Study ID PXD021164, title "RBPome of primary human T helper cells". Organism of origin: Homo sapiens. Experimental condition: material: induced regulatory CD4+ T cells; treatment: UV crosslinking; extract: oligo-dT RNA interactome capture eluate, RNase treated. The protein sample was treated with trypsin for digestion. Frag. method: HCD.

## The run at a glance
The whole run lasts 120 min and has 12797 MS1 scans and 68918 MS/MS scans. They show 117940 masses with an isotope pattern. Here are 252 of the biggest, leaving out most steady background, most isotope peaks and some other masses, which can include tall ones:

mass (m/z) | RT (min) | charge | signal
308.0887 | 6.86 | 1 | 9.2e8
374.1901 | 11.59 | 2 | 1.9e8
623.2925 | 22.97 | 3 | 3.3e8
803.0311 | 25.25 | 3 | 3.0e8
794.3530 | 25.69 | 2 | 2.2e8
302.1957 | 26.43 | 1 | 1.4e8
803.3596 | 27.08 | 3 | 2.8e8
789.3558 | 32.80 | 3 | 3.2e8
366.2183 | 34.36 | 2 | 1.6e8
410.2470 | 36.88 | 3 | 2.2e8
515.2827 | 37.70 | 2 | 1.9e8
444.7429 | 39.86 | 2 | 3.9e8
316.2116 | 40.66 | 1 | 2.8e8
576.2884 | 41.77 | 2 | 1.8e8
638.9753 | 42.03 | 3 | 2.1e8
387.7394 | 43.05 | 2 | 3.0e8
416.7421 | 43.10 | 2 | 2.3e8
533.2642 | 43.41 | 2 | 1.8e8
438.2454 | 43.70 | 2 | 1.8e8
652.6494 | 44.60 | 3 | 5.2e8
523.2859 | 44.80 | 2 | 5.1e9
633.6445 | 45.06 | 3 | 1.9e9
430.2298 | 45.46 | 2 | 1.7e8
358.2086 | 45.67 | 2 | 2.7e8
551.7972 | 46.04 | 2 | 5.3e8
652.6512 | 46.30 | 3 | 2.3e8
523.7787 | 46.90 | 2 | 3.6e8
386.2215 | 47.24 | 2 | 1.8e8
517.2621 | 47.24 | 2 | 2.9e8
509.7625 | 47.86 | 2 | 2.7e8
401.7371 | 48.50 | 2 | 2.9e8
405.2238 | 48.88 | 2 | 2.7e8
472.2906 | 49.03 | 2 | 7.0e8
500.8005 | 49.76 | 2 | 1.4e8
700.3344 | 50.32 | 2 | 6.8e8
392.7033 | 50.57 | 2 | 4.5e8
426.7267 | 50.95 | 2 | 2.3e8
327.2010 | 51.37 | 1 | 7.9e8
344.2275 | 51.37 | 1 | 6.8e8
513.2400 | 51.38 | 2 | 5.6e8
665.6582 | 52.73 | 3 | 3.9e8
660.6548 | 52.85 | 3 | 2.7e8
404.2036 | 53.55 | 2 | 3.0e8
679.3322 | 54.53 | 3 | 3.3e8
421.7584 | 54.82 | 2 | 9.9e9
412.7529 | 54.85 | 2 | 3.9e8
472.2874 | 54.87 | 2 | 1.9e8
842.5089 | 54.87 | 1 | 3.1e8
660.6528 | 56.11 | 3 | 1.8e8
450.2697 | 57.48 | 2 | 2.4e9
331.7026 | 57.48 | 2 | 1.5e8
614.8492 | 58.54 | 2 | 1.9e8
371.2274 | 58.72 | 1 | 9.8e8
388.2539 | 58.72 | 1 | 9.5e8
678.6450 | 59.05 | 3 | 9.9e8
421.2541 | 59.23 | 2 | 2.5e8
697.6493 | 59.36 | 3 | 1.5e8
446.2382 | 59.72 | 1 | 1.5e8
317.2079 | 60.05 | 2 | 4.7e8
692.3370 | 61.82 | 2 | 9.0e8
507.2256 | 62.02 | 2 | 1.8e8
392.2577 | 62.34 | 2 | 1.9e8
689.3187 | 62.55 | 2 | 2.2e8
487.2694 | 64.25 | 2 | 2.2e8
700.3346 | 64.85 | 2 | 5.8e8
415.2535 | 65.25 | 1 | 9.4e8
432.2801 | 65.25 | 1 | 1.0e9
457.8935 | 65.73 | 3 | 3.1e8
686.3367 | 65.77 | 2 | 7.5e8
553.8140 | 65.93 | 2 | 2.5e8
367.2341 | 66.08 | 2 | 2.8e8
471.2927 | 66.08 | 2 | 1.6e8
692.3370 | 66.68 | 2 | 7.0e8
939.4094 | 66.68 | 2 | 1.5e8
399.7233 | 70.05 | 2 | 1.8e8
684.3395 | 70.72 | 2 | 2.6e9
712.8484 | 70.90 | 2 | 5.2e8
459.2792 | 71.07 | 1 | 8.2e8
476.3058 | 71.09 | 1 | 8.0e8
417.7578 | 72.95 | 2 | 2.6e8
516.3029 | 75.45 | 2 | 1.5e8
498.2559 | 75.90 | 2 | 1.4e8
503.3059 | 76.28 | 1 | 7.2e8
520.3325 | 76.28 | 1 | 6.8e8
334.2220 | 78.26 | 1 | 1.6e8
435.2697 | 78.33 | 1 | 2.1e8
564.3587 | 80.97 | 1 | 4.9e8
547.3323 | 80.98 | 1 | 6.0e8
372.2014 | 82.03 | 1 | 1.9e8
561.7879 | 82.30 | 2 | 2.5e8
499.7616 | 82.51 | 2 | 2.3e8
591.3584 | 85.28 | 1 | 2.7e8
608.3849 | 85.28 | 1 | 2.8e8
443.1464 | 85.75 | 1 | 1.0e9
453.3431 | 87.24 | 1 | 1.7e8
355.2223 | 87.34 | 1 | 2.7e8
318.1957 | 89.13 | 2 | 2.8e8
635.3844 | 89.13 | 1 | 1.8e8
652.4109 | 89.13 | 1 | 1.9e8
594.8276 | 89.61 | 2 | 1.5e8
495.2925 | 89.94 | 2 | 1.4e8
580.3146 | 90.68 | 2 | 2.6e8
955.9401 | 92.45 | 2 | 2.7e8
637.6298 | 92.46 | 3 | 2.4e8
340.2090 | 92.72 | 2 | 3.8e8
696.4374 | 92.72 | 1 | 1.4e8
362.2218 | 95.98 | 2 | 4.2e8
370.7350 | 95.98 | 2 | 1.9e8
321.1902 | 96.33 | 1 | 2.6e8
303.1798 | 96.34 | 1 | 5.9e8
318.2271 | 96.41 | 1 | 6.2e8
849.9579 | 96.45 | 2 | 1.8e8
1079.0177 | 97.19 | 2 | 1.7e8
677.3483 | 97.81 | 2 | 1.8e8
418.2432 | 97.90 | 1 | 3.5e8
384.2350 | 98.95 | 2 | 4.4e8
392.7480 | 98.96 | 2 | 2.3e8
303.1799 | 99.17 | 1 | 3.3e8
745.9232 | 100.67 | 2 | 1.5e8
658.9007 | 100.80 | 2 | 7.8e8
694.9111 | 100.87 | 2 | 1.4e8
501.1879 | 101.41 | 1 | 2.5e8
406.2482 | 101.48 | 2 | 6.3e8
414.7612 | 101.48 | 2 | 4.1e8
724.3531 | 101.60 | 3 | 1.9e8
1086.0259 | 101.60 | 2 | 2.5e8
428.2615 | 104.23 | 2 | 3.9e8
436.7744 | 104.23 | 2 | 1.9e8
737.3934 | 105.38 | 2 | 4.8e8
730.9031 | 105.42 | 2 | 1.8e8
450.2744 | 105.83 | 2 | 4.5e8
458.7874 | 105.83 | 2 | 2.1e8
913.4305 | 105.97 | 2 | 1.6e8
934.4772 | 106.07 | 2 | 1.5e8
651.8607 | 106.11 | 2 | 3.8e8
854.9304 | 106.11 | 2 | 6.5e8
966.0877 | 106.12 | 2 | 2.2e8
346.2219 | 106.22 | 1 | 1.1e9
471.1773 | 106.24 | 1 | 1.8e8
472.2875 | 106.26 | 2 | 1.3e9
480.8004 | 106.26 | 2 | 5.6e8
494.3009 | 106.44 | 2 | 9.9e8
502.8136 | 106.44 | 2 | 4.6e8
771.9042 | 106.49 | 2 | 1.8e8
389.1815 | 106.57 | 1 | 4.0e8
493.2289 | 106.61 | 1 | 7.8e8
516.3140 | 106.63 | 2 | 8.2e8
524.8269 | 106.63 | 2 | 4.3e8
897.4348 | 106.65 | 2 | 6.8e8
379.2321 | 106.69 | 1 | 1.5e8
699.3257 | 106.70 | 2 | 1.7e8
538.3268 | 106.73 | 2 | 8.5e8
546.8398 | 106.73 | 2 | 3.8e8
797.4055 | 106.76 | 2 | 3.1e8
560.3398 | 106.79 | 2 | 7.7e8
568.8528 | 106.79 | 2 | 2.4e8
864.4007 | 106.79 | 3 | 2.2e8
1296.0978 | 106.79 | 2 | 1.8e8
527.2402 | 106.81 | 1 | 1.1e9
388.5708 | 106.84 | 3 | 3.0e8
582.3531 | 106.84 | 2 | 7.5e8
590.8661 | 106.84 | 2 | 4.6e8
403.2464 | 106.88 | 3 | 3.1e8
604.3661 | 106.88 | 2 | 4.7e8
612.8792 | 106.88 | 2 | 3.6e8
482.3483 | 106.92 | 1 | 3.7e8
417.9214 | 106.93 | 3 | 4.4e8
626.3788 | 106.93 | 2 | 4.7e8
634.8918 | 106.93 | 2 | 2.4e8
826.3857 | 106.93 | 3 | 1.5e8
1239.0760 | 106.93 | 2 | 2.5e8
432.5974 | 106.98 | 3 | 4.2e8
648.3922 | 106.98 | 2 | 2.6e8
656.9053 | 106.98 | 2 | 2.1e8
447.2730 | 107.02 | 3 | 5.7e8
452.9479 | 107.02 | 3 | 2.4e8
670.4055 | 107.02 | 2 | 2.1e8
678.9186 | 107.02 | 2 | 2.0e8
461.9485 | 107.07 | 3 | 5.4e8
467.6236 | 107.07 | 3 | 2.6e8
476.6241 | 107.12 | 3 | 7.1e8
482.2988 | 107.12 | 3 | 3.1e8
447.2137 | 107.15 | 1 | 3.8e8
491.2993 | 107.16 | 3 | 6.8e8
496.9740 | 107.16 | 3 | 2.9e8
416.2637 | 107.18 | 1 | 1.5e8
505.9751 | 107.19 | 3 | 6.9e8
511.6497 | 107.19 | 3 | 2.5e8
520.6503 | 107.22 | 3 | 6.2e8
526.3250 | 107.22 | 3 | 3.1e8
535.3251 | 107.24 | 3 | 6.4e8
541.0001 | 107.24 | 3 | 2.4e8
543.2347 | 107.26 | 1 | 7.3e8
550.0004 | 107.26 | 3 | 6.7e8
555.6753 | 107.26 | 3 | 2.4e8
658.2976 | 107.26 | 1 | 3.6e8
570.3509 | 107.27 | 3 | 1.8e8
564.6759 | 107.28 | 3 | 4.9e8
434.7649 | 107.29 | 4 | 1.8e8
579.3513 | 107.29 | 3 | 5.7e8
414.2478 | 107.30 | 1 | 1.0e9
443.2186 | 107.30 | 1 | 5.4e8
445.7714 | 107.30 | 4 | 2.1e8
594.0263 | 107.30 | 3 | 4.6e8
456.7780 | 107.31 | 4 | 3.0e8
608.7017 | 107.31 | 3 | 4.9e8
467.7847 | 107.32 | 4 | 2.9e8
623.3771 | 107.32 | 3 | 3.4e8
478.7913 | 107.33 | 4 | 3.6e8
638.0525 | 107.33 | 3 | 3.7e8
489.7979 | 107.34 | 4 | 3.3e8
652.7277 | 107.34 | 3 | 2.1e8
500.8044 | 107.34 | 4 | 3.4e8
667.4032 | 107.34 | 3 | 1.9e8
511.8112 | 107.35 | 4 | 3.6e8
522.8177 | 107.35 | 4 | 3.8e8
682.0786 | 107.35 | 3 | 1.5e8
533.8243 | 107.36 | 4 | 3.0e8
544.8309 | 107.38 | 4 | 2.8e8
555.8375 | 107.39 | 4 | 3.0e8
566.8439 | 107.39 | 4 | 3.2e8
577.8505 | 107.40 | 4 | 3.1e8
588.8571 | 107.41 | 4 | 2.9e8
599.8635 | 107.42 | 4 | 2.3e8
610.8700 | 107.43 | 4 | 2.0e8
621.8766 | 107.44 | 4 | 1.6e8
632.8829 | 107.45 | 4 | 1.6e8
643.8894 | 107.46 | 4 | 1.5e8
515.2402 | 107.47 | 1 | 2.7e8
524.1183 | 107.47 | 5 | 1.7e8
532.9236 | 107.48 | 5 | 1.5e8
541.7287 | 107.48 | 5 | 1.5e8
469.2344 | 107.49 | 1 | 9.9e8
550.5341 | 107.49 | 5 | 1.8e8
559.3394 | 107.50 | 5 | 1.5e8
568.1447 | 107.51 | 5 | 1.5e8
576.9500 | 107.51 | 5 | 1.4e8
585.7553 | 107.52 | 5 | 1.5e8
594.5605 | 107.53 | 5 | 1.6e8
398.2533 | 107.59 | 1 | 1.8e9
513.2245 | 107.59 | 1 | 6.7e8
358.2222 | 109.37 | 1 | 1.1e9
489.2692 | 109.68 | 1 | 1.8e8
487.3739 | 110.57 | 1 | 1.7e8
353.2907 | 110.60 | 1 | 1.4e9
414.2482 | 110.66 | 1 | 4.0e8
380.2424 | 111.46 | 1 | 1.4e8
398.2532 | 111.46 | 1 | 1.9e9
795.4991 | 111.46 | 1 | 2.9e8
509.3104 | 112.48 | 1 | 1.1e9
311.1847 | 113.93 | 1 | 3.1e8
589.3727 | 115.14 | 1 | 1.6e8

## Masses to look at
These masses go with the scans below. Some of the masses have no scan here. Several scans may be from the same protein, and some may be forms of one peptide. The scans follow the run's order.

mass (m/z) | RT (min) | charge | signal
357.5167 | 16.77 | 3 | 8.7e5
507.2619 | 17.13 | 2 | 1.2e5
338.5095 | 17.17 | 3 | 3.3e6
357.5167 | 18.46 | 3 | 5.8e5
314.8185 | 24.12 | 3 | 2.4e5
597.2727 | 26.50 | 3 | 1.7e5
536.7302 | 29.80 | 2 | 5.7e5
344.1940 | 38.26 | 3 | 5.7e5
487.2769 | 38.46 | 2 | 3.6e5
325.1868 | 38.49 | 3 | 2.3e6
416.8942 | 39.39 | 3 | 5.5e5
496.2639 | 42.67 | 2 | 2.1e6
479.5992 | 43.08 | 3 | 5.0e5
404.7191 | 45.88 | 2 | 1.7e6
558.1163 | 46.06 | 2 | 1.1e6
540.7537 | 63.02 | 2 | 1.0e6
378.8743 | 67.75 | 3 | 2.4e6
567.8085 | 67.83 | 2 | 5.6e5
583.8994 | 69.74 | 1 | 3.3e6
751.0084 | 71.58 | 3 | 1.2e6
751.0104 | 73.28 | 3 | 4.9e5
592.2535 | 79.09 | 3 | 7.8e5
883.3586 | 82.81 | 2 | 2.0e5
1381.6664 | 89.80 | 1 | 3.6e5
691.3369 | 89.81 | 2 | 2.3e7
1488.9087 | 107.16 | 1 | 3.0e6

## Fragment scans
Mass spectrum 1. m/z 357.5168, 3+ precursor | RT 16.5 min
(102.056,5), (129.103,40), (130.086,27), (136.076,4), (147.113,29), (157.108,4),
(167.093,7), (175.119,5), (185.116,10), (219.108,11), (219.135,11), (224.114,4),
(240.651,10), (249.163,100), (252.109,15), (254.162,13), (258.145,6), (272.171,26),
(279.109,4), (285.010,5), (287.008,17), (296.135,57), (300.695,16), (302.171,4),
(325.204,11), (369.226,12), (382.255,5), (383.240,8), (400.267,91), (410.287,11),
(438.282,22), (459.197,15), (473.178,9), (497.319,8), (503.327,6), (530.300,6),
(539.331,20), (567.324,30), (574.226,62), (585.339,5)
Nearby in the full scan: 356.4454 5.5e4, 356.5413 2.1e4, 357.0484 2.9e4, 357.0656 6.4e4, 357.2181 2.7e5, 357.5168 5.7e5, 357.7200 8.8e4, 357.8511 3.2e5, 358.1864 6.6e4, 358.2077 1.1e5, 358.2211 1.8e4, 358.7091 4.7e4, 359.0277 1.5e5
Best candidate: (cam)-THYDPPRK, probability 35%; TH(cam)YDPPRK, probability 35%
The site of the modification is ambiguous.
Source protein: Heterogeneous nuclear ribonucleoprotein H (HNRNPH1, P31943) (or a close relative), if the peptide is right
Fragment assignments (first sequence): 147.11: y1 | 400.27: y3 | 497.32: y4 | 249.16: y4^2 | 296.14: b2 | 459.20: b3 | 574.23: b4 | 129.10: y1-H2O | 130.09: y1-NH3 | 382.26: y3-H2O | 383.24: y3-NH3 | 240.65: y4-NH3^2 | 254.16: int(PR) | 136.08: immonium Y

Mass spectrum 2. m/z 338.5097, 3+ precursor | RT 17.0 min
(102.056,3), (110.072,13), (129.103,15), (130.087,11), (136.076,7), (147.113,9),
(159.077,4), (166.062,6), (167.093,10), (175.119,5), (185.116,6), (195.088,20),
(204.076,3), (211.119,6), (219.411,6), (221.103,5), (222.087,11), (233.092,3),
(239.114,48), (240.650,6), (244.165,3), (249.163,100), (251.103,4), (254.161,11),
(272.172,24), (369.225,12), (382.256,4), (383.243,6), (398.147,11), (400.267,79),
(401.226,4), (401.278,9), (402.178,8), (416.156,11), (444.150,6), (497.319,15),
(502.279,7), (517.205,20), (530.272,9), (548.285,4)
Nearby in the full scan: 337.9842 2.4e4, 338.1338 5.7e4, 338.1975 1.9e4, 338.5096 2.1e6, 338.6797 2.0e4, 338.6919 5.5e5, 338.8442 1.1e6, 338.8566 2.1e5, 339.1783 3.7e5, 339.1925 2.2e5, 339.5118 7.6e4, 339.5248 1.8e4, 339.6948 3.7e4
Best candidate: THYDPPRK, probability 99%
Source protein: Heterogeneous nuclear ribonucleoprotein H (HNRNPH1, P31943) (or a close relative)
Fragment assignments: 147.11: y1 | 400.27: y3 | 497.32: y4 | 249.16: y4^2 | 239.11: b2 | 402.18: b3 | 517.21: b4 | 129.10: y1-H2O | 130.09: y1-NH3 | 382.26: y3-H2O | 383.24: y3-NH3 | 240.65: y4-NH3^2 | 221.10: b2-H2O | 211.12: a2 | 254.16: int(PR) | 416.16: int(HYD) | 110.07: immonium H | 136.08: immonium Y

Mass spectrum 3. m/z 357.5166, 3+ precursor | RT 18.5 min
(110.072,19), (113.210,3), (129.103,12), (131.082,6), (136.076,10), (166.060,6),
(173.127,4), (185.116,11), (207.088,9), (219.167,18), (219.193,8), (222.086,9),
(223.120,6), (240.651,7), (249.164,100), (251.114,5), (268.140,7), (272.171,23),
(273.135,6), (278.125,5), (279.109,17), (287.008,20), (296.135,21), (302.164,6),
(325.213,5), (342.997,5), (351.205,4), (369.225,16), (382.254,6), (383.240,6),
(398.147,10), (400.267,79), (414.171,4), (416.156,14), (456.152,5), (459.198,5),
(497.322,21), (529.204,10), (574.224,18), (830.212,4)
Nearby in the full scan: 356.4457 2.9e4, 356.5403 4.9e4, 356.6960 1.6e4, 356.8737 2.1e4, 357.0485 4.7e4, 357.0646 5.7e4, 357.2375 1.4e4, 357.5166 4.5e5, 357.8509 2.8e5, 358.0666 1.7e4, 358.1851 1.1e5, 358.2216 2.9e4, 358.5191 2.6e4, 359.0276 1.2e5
Best candidate: TH(cam)YDPPRK, probability 40%; (cam)-THYDPPRK, probability 35%
The site of the modification is ambiguous.
Source protein: Heterogeneous nuclear ribonucleoprotein H (HNRNPH1, P31943) (or a close relative), if the peptide is right
Fragment assignments (first sequence): 400.27: y3 | 497.32: y4 | 249.16: y4^2 | 296.14: b2 | 459.20: b3 | 574.22: b4 | 129.10: y1-H2O | 382.25: y3-H2O | 383.24: y3-NH3 | 240.65: y4-NH3^2 | 278.13: b2-H2O | 268.14: a2 | 110.07: immonium H | 136.08: immonium Y

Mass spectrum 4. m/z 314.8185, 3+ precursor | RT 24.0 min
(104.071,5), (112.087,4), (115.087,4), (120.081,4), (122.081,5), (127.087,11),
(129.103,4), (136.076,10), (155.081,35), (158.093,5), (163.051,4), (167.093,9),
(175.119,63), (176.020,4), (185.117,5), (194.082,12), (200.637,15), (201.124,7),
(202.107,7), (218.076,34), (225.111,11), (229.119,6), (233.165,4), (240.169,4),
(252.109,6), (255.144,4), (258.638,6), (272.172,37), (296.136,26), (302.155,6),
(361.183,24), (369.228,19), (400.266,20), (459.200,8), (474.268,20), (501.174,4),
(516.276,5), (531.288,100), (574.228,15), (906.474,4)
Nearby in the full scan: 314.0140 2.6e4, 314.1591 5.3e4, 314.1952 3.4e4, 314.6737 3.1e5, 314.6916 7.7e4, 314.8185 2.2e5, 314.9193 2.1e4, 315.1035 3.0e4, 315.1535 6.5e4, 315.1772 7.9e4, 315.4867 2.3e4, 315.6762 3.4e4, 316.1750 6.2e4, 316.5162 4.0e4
Best candidate: TH(cam)YDPPR, probability 40%; (cam)-THYDPPR, probability 30%
The site of the modification is ambiguous.
Source protein: Heterogeneous nuclear ribonucleoprotein H (HNRNPH1, P31943) (or a close relative), if the peptide is right
Fragment assignments (first sequence): 175.12: y1 | 272.17: y2 | 369.23: y3 | 185.12: y3^2 | 296.14: b2 | 459.20: b3 | 574.23: b4 | 158.09: y1-NH3 | 255.14: y2-NH3 | 112.09: immonium R-NH3 | 136.08: immonium Y

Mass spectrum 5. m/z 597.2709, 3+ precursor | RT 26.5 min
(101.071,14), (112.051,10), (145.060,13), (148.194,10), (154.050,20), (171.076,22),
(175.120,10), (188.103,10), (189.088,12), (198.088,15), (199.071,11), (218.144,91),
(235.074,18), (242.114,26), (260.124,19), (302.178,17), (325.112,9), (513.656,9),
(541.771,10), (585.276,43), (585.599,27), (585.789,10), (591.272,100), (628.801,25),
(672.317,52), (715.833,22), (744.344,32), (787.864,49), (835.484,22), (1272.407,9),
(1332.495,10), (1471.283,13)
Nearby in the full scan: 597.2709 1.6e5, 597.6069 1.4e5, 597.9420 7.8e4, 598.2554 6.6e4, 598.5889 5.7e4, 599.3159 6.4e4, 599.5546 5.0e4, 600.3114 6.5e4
Best candidate: QSSGSSSSGFGASR(me)GSSSR, probability 35%
Source protein: ATP-dependent RNA helicase DDX3Y (DDX3Y, O15523), if the peptide is right
Fragment assignments: 175.12: y1 | 541.77: y11^2 | 628.80: y13^2 | 672.32: y14^2 | 715.83: y15^2 | 744.34: y16^2 | 787.86: y17^2 | 198.09: b2-H2O | 199.07: b2-NH3 | 101.07: a1 | 188.10: a2 | 591.27: prec-H2O^3 | 145.06: int(SG)

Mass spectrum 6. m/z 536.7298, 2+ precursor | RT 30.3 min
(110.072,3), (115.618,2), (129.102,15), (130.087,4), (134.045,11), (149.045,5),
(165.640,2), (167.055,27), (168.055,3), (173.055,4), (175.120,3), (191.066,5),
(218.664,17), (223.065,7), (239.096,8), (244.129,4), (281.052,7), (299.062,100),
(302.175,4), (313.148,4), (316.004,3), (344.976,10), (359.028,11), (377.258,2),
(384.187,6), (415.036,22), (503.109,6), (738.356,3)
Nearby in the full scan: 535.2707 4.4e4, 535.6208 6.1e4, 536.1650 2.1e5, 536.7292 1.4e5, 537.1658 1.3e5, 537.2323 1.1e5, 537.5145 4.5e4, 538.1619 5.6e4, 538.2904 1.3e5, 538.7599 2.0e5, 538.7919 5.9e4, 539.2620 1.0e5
Best candidate: no confident match

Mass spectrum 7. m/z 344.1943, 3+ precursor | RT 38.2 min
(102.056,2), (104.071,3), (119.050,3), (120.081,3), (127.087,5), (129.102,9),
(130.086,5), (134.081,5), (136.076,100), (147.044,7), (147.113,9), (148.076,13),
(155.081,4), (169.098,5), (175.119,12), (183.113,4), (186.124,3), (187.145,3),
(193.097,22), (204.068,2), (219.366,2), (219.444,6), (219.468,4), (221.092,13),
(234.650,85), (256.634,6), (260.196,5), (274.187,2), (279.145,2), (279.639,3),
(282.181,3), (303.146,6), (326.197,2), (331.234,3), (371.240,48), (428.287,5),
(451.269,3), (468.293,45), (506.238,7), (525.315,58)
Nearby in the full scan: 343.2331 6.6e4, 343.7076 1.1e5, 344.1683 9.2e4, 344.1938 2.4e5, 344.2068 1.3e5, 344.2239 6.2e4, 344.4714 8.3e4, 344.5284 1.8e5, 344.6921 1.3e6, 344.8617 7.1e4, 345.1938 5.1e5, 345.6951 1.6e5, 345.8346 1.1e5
Best candidate: YRE(cam)PPALK, probability 60%; (cam)-YREPPALK, probability 10%
The site of the modification is ambiguous.
Source protein: La-related protein 4B (LARP4B, Q92615), if the peptide is right
Fragment assignments (first sequence): 147.11: y1 | 260.20: y2 | 331.23: y3 | 428.29: y4 | 506.24: b3 | 129.10: y1-H2O | 130.09: y1-NH3 | 303.15: b2-NH3 | 282.18: int(PAL) | 136.08: immonium Y

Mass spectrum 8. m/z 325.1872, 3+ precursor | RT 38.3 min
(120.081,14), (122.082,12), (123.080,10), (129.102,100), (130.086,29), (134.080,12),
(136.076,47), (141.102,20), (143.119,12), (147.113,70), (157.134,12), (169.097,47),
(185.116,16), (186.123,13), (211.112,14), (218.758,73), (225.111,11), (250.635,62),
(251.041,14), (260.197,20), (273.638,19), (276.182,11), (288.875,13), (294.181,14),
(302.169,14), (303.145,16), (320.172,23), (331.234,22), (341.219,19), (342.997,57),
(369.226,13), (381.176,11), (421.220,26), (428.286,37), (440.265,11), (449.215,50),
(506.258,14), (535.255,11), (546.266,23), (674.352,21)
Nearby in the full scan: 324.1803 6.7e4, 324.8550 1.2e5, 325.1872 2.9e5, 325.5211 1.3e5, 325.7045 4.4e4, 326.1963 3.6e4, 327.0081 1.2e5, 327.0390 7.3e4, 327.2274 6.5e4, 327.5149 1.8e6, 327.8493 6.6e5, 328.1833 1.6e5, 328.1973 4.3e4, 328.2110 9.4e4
Best candidate: YREPPALK, probability 99%
Source protein: La-related protein 4B (LARP4B, Q92615)
Fragment assignments: 147.11: y1 | 260.20: y2 | 331.23: y3 | 428.29: y4 | 320.17: b2 | 449.22: b3 | 225.11: b3^2 | 546.27: b4 | 273.64: b4^2 | 129.10: y1-H2O | 130.09: y1-NH3 | 303.15: b2-NH3 | 421.22: a3 | 136.08: immonium Y

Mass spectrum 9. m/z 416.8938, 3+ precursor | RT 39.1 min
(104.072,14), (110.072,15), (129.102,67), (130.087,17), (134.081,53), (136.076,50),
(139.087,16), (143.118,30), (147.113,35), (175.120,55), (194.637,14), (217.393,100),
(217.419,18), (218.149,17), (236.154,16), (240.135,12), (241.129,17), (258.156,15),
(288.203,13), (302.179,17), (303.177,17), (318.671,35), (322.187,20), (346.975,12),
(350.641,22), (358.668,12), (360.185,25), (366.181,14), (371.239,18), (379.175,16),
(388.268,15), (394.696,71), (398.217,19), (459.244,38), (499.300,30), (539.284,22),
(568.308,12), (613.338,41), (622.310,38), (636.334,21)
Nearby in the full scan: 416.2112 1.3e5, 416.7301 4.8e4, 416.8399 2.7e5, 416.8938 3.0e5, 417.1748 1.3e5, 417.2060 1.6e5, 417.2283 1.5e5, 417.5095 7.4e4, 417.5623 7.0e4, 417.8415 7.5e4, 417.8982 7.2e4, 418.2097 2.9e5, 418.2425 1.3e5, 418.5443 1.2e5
Best candidate: TRIQNPSAYAK, probability 99%
Source protein: La-related protein 4B (LARP4B, Q92615)
Fragment assignments: 147.11: y1 | 218.15: y2 | 539.28: y5 | 636.33: y6 | 318.67: y6^2 | 258.16: b2 | 371.24: b3 | 499.30: b4 | 613.34: b5 | 129.10: y1-H2O | 130.09: y1-NH3 | 241.13: b2-NH3 | 136.08: immonium Y

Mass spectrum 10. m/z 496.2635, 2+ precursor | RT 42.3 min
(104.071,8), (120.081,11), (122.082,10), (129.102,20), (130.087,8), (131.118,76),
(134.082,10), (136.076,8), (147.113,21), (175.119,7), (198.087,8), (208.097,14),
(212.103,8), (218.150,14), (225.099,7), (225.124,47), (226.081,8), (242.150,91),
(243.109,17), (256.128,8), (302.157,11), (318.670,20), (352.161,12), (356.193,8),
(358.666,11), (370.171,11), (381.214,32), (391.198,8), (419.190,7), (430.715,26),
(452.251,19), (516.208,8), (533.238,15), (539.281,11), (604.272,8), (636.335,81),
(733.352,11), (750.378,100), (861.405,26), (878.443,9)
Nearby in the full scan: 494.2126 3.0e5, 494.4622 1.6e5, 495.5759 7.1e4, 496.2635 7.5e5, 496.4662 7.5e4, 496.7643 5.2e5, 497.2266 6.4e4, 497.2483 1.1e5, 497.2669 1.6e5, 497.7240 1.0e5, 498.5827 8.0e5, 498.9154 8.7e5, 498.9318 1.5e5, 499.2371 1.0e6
Relative to scan 9, the neutral mass is about 257.15 Da lighter. The peaks in common include scan 9's y1, y2, y5, y6 and y6^2. Shifted by that mass: scan 9's b4 to 242.15 (b2 here), b5 to 356.19 (b3 here).
Best candidate: IQNPSAYAK, probability 99%
Source protein: La-related protein 4B (LARP4B, Q92615)
Fragment assignments: 147.11: y1 | 218.15: y2 | 381.21: y3 | 452.25: y4 | 539.28: y5 | 636.34: y6 | 318.67: y6^2 | 750.38: y7 | 878.44: y8 | 242.15: b2 | 356.19: b3 | 129.10: y1-H2O | 130.09: y1-NH3 | 733.35: y7-NH3 | 861.41: y8-NH3 | 430.72: y8-H2O^2 | 225.12: b2-NH3 | 212.10: int(NP) | 243.11: int(QN) | 256.13: int(PSA) | 370.17: int(NPSA) | 419.19: int(PSAY) | 136.08: immonium Y

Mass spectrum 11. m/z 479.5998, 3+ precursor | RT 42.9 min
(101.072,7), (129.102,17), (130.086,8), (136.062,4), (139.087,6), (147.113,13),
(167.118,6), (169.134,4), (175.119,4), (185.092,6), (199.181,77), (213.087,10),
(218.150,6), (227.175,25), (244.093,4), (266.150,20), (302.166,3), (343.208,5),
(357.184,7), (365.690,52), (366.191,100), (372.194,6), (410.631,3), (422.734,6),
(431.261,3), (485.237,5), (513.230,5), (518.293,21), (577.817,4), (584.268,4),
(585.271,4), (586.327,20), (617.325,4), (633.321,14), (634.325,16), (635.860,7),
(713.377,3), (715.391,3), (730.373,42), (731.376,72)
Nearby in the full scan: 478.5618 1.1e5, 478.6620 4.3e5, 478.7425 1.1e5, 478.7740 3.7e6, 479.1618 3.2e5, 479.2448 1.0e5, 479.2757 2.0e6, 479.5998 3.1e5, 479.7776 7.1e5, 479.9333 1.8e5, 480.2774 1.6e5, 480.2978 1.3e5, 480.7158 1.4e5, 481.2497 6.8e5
Best candidate: S(-h2o)PVSTRPLPSASQK, probability 35%
Source protein: Protein LSM14 homolog A (LSM14A, Q8ND56), if the peptide is right
Fragment assignments: 147.11: y1 | 617.33: y6 | 586.33: y11^2 | 635.86: y12^2 | 266.15: b3 | 129.10: y1-H2O | 130.09: y1-NH3 | 713.38: y7-NH3 | 577.82: y11-NH3^2 | 139.09: a2 | 101.07: immonium Q

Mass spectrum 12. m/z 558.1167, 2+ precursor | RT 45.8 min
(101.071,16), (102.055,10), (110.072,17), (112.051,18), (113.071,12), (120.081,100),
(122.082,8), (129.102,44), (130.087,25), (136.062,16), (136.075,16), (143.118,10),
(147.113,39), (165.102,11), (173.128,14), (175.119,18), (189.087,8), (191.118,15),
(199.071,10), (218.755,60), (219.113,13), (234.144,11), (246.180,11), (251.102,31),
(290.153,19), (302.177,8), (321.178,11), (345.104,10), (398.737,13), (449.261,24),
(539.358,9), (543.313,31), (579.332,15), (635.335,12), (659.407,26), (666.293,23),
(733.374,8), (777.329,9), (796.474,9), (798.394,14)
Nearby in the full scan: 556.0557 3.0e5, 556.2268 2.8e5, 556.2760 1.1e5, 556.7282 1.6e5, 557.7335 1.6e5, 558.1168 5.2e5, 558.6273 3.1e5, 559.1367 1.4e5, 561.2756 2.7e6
Best candidate: no reliable match

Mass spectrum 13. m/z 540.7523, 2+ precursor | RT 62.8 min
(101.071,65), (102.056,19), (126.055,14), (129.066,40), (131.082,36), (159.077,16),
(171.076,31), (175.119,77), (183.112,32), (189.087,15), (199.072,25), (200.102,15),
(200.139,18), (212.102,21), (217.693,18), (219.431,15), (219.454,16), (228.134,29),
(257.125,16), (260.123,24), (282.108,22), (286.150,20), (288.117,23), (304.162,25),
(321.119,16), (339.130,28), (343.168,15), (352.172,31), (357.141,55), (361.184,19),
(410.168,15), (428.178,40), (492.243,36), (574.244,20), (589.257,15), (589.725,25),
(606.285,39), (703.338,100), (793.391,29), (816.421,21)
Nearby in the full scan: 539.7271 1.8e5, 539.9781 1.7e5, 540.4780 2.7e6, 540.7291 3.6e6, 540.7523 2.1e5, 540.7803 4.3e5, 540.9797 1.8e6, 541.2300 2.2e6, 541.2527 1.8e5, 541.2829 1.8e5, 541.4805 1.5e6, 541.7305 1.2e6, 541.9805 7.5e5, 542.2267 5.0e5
Best candidate: unknown

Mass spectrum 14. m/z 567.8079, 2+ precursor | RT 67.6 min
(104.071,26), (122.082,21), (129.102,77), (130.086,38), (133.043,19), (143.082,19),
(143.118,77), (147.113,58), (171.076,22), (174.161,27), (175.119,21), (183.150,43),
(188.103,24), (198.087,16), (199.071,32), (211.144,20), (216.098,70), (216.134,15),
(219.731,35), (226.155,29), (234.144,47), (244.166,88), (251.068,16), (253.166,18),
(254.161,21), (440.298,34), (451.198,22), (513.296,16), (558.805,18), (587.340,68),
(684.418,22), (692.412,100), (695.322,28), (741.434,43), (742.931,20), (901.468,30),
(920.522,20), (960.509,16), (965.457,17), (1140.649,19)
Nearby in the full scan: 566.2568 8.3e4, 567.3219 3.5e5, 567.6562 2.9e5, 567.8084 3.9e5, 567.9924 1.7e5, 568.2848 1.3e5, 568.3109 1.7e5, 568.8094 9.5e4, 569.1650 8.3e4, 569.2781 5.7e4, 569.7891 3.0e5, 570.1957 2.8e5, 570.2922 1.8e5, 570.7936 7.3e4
Best candidate: LRGLPFGC(cam)SK, probability 99%
Source protein: Heterogeneous nuclear ribonucleoprotein H (HNRNPH1, P31943) (or a close relative)
Fragment assignments: 147.11: y1 | 234.14: y2 | 451.20: y4 | 695.32: y6 | 440.30: b4 | 684.42: b6 | 741.43: b7 | 901.47: b8 | 129.10: y1-H2O | 130.09: y1-NH3 | 216.13: y2-H2O | 253.17: b2-NH3 | 558.81: prec-H2O^2 | 133.04: immonium C(cam)

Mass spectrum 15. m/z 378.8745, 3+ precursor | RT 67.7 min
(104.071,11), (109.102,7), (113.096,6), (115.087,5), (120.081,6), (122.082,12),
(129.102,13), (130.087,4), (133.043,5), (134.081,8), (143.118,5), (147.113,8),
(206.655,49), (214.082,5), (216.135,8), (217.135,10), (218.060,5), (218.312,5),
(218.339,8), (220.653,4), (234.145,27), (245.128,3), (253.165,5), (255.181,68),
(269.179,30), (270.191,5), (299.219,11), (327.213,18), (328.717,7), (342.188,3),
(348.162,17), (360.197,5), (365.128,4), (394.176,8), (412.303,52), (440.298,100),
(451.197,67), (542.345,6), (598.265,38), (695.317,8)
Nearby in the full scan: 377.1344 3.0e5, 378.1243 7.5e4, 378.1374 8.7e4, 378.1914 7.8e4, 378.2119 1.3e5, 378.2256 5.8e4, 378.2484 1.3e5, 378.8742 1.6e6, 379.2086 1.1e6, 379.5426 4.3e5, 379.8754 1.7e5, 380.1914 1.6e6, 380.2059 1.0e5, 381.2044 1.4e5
The same neutral mass as scan 14, in a different charge state and at about the same time. Recurring here: that scan's b4, y1, y2, y4 and y6.
Best candidate: LRGLPFGC(cam)SK, probability 99%
Source protein: Heterogeneous nuclear ribonucleoprotein H (HNRNPH1, P31943) (or a close relative)
Fragment assignments: 147.11: y1 | 234.15: y2 | 394.18: y3 | 451.20: y4 | 598.27: y5 | 695.32: y6 | 348.16: y6^2 | 270.19: b2 | 327.21: b3 | 440.30: b4 | 220.65: b4^2 | 269.18: b5^2 | 129.10: y1-H2O | 130.09: y1-NH3 | 216.14: y2-H2O | 253.17: b2-NH3 | 299.22: a3 | 412.30: a4 | 217.14: int(PF-CO) | 218.06: int(GC(cam)) | 245.13: int(PF) | 365.13: int(FGC(cam)) | 120.08: immonium F | 133.04: immonium C(cam)

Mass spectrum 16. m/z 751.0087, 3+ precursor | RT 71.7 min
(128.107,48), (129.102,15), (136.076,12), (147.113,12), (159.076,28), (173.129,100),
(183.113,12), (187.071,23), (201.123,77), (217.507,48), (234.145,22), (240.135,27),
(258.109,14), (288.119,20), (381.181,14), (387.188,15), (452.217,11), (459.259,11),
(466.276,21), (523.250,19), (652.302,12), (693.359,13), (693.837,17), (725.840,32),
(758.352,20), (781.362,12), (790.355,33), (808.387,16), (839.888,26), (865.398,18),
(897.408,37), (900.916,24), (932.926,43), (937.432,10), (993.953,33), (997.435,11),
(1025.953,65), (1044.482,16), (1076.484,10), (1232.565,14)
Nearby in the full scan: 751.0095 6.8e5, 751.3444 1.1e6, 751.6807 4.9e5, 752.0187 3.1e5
Best candidate: VTGEADVEFATH(cam)EDAVAAM(ox)SK, probability 70%
Source protein: Heterogeneous nuclear ribonucleoprotein H (HNRNPH1, P31943), if the peptide is right
Fragment assignments: 147.11: y1 | 234.15: y2 | 381.18: y3 | 452.22: y4 | 523.25: y5 | 693.36: y7 | 808.39: y8 | 937.43: y9 | 1232.57: y11 | 652.30: y12^2 | 725.84: y13^2 | 790.36: y14^2 | 839.89: y15^2 | 897.41: y16^2 | 932.93: y17^2 | 997.44: y18^2 | 1025.95: y19^2 | 1076.48: y20^2 | 201.12: b2 | 387.19: b4 | 129.10: y1-H2O | 459.26: y5-CH4SO | 693.84: y13-CH4SO^2 | 781.36: y14-H2O^2 | 993.95: y19-CH4SO^2 | 1044.48: y20-CH4SO^2 | 183.11: b2-H2O | 240.14: b3-H2O | 173.13: a2 | 159.08: int(TG) | 187.07: int(GE) | 258.11: int(GEA) | 288.12: int(TGE)

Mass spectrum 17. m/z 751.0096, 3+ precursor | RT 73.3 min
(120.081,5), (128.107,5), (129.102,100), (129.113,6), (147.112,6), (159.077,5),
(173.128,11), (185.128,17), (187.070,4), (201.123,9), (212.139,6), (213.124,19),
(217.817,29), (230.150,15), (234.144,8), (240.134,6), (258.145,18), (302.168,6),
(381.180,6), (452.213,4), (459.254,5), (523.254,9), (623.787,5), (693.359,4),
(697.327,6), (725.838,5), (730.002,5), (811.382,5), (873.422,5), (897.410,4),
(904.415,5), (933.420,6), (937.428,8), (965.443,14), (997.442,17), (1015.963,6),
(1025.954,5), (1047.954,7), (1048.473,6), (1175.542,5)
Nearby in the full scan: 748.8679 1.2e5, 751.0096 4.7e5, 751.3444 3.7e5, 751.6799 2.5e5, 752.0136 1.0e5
Best candidate: VTGE(cam)ADVEFATHEDAVAAM(ox)SK, probability 35%; (cam)-VTGEADVEFATHEDAVAAM(ox)SK, probability 25%; VTGEAD(cam)VEFATHEDAVAAM(ox)SK, probability 10%
The site of the modification is ambiguous.
Source protein: Heterogeneous nuclear ribonucleoprotein H (HNRNPH1, P31943), if the peptide is right
Fragment assignments (first sequence): 147.11: y1 | 234.14: y2 | 381.18: y3 | 452.21: y4 | 523.25: y5 | 693.36: y7 | 937.43: y9 | 1175.54: y11 | 623.79: y12^2 | 697.33: y13^2 | 811.38: y15^2 | 904.42: y17^2 | 997.44: y18^2 | 1025.95: y19^2 | 201.12: b2 | 258.15: b3 | 129.10: y1-H2O | 459.25: y5-CH4SO | 965.44: y18-CH4SO^2 | 240.13: b3-H2O | 173.13: a2 | 230.15: a3 | 120.08: immonium F

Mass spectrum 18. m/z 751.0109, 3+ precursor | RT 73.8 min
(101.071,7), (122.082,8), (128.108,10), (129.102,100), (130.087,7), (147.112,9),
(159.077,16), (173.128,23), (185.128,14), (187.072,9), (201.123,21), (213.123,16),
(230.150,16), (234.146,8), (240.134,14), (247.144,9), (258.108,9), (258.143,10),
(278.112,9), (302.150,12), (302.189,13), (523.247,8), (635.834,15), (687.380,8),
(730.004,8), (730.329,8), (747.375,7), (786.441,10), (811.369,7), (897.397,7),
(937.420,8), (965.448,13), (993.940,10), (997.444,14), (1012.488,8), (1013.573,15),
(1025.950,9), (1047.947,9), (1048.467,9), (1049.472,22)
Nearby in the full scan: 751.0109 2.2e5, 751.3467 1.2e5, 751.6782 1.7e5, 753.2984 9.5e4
Best candidate: VTGEADVEFATH(cam)EDAVAAM(ox)SK, probability 20%; VTGEAD(cam)VEFATHEDAVAAM(ox)SK, probability 10%
The site of the modification is ambiguous.
Source protein: Heterogeneous nuclear ribonucleoprotein H (HNRNPH1, P31943), if the peptide is right
Fragment assignments (first sequence): 147.11: y1 | 234.15: y2 | 523.25: y5 | 937.42: y9 | 897.40: y16^2 | 997.44: y18^2 | 1025.95: y19^2 | 201.12: b2 | 258.14: b3 | 129.10: y1-H2O | 130.09: y1-NH3 | 240.13: b3-H2O | 173.13: a2 | 230.15: a3 | 258.11: int(GEA)

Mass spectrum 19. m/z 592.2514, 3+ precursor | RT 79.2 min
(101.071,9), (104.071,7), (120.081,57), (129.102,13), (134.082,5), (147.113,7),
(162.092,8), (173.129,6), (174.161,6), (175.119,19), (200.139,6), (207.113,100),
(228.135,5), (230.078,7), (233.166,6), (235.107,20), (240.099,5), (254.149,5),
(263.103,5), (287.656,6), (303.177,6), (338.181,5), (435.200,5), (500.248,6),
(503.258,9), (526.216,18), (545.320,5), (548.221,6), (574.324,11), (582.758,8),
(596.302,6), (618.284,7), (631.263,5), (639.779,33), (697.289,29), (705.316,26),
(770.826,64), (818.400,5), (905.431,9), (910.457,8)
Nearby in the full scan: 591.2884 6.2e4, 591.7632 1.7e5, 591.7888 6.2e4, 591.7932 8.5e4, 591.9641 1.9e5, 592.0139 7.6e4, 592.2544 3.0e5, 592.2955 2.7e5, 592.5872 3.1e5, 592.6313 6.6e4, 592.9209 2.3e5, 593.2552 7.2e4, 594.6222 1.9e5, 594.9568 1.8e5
Best candidate: SFFDNISC(cam)DDNRER, probability 99%
Source protein: Protein LSM14 homolog A (LSM14A, Q8ND56)
Fragment assignments: 175.12: y1 | 287.66: y4^2 | 526.22: y8^2 | 582.76: y9^2 | 639.78: y10^2 | 697.29: y11^2 | 770.83: y12^2 | 235.11: b2 | 631.26: y10-NH3^2 | 207.11: a2 | 200.14: int(NI-CO) | 228.14: int(NI) | 230.08: int(DN) | 263.10: int(FD) | 120.08: immonium F

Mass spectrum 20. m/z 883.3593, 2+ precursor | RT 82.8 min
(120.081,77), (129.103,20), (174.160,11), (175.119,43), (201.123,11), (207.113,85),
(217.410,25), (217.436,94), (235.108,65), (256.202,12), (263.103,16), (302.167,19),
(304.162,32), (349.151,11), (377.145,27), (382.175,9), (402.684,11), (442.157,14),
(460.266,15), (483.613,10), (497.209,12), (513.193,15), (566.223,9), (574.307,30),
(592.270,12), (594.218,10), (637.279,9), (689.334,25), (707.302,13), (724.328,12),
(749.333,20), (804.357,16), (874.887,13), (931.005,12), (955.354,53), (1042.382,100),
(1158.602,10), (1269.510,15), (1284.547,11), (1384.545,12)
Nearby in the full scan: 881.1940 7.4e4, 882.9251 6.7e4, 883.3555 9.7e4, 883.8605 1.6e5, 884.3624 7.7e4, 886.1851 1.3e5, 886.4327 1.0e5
Best candidate: SFFDNISC(triox)DDNRER, probability 90%
Source protein: Protein LSM14 homolog A (LSM14A, Q8ND56)
Fragment assignments: 175.12: y1 | 304.16: y2 | 460.27: y3 | 574.31: y4 | 689.33: y5 | 804.36: y6 | 955.35: y7 | 1042.38: y8 | 1269.51: y10 | 1384.55: y11 | 235.11: b2 | 382.18: b3 | 497.21: b4 | 724.33: b6 | 594.22: b5-NH3 | 707.30: b6-NH3 | 207.11: a2 | 201.12: int(IS) | 263.10: int(FD) | 377.15: int(FDN) | 120.08: immonium F

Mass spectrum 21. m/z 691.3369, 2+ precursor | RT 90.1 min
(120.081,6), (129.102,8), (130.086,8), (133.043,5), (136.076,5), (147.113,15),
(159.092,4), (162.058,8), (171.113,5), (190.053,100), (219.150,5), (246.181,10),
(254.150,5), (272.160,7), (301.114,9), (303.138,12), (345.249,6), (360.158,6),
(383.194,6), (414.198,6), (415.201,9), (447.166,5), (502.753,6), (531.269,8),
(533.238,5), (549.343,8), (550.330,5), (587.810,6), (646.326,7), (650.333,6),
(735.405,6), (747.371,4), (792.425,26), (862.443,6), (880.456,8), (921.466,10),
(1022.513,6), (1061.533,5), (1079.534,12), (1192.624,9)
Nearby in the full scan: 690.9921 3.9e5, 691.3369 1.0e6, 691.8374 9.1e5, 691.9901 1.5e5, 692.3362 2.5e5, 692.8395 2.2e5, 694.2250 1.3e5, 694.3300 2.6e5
Best candidate: (ac)-M(ox)LGTEGGEGFVVK, probability 99%
Source protein: Heterogeneous nuclear ribonucleoprotein H (HNRNPH1, P31943)
Fragment assignments: 147.11: y1 | 246.18: y2 | 345.25: y3 | 549.34: y5 | 735.41: y7 | 792.43: y8 | 921.47: y9 | 1022.51: y10 | 1079.53: y11 | 1192.62: y12 | 190.05: b1 | 303.14: b2 | 360.16: b3 | 129.10: y1-H2O | 130.09: y1-NH3 | 502.75: y10-H2O^2 | 1061.53: y11-H2O | 531.27: y11-H2O^2 | 587.81: y12-H2O^2 | 162.06: a1 | 171.11: int(LG) | 254.15: int(LGT-H2O) | 272.16: int(LGT) | 301.11: int(GGEG) | 120.08: immonium F

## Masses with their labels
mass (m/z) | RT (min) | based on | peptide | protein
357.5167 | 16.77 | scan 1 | (cam)-THYDPPRK (only a guess) | HNRNPH1 (or a close relative), if the peptide is right
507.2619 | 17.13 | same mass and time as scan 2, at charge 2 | THYDPPRK | HNRNPH1 (or a close relative)
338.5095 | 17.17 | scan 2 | THYDPPRK | HNRNPH1 (or a close relative)
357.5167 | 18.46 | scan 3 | TH(cam)YDPPRK (only a guess) | HNRNPH1 (or a close relative), if the peptide is right
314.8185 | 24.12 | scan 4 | TH(cam)YDPPR (only a guess) | HNRNPH1 (or a close relative), if the peptide is right
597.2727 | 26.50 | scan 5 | QSSGSSSSGFGASR(me)GSSSR (only a guess) | DDX3Y, if the peptide is right
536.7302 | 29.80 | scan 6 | unknown | -
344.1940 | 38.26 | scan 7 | YRE(cam)PPALK (uncertain) | LARP4B, if the peptide is right
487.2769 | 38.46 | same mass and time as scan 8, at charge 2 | YREPPALK | LARP4B
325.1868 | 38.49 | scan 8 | YREPPALK | LARP4B
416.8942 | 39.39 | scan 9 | TRIQNPSAYAK | LARP4B
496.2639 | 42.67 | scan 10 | IQNPSAYAK | LARP4B
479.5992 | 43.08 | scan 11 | S(-h2o)PVSTRPLPSASQK (only a guess) | LSM14A, if the peptide is right
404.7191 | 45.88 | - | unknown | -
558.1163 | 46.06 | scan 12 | unknown | -
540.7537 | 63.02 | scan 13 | unknown | -
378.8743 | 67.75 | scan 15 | LRGLPFGC(cam)SK | HNRNPH1 (or a close relative)
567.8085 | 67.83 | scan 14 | LRGLPFGC(cam)SK | HNRNPH1 (or a close relative)
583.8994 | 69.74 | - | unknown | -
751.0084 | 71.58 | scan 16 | VTGEADVEFATH(cam)EDAVAAM(ox)SK (uncertain) | HNRNPH1, if the peptide is right
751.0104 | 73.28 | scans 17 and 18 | VTGE(cam)ADVEFATHEDAVAAM(ox)SK (only a guess) | HNRNPH1, if the peptide is right
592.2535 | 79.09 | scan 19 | SFFDNISC(cam)DDNRER | LSM14A
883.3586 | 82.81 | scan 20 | SFFDNISC(triox)DDNRER | LSM14A
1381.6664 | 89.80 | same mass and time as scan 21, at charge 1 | (ac)-M(ox)LGTEGGEGFVVK | HNRNPH1
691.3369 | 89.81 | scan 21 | (ac)-M(ox)LGTEGGEGFVVK | HNRNPH1
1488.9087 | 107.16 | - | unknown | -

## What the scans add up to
- Scans 2, 14, 15 and 21: 3 peptides of Heterogeneous nuclear ribonucleoprotein H (HNRNPH1, P31943). These scans cover residues 2-14, 115-124 and 193-200 of its 449 residues. 2 of the peptides could also come from a close relative. Scans 1, 3, 4, 16, 17 and 18 may belong here too.
- Scans 8, 9 and 10: 3 peptides of La-related protein 4B (LARP4B, Q92615). These scans cover residues 462-472 and 693-700 of its 738 residues. Scan 7 may belong here too.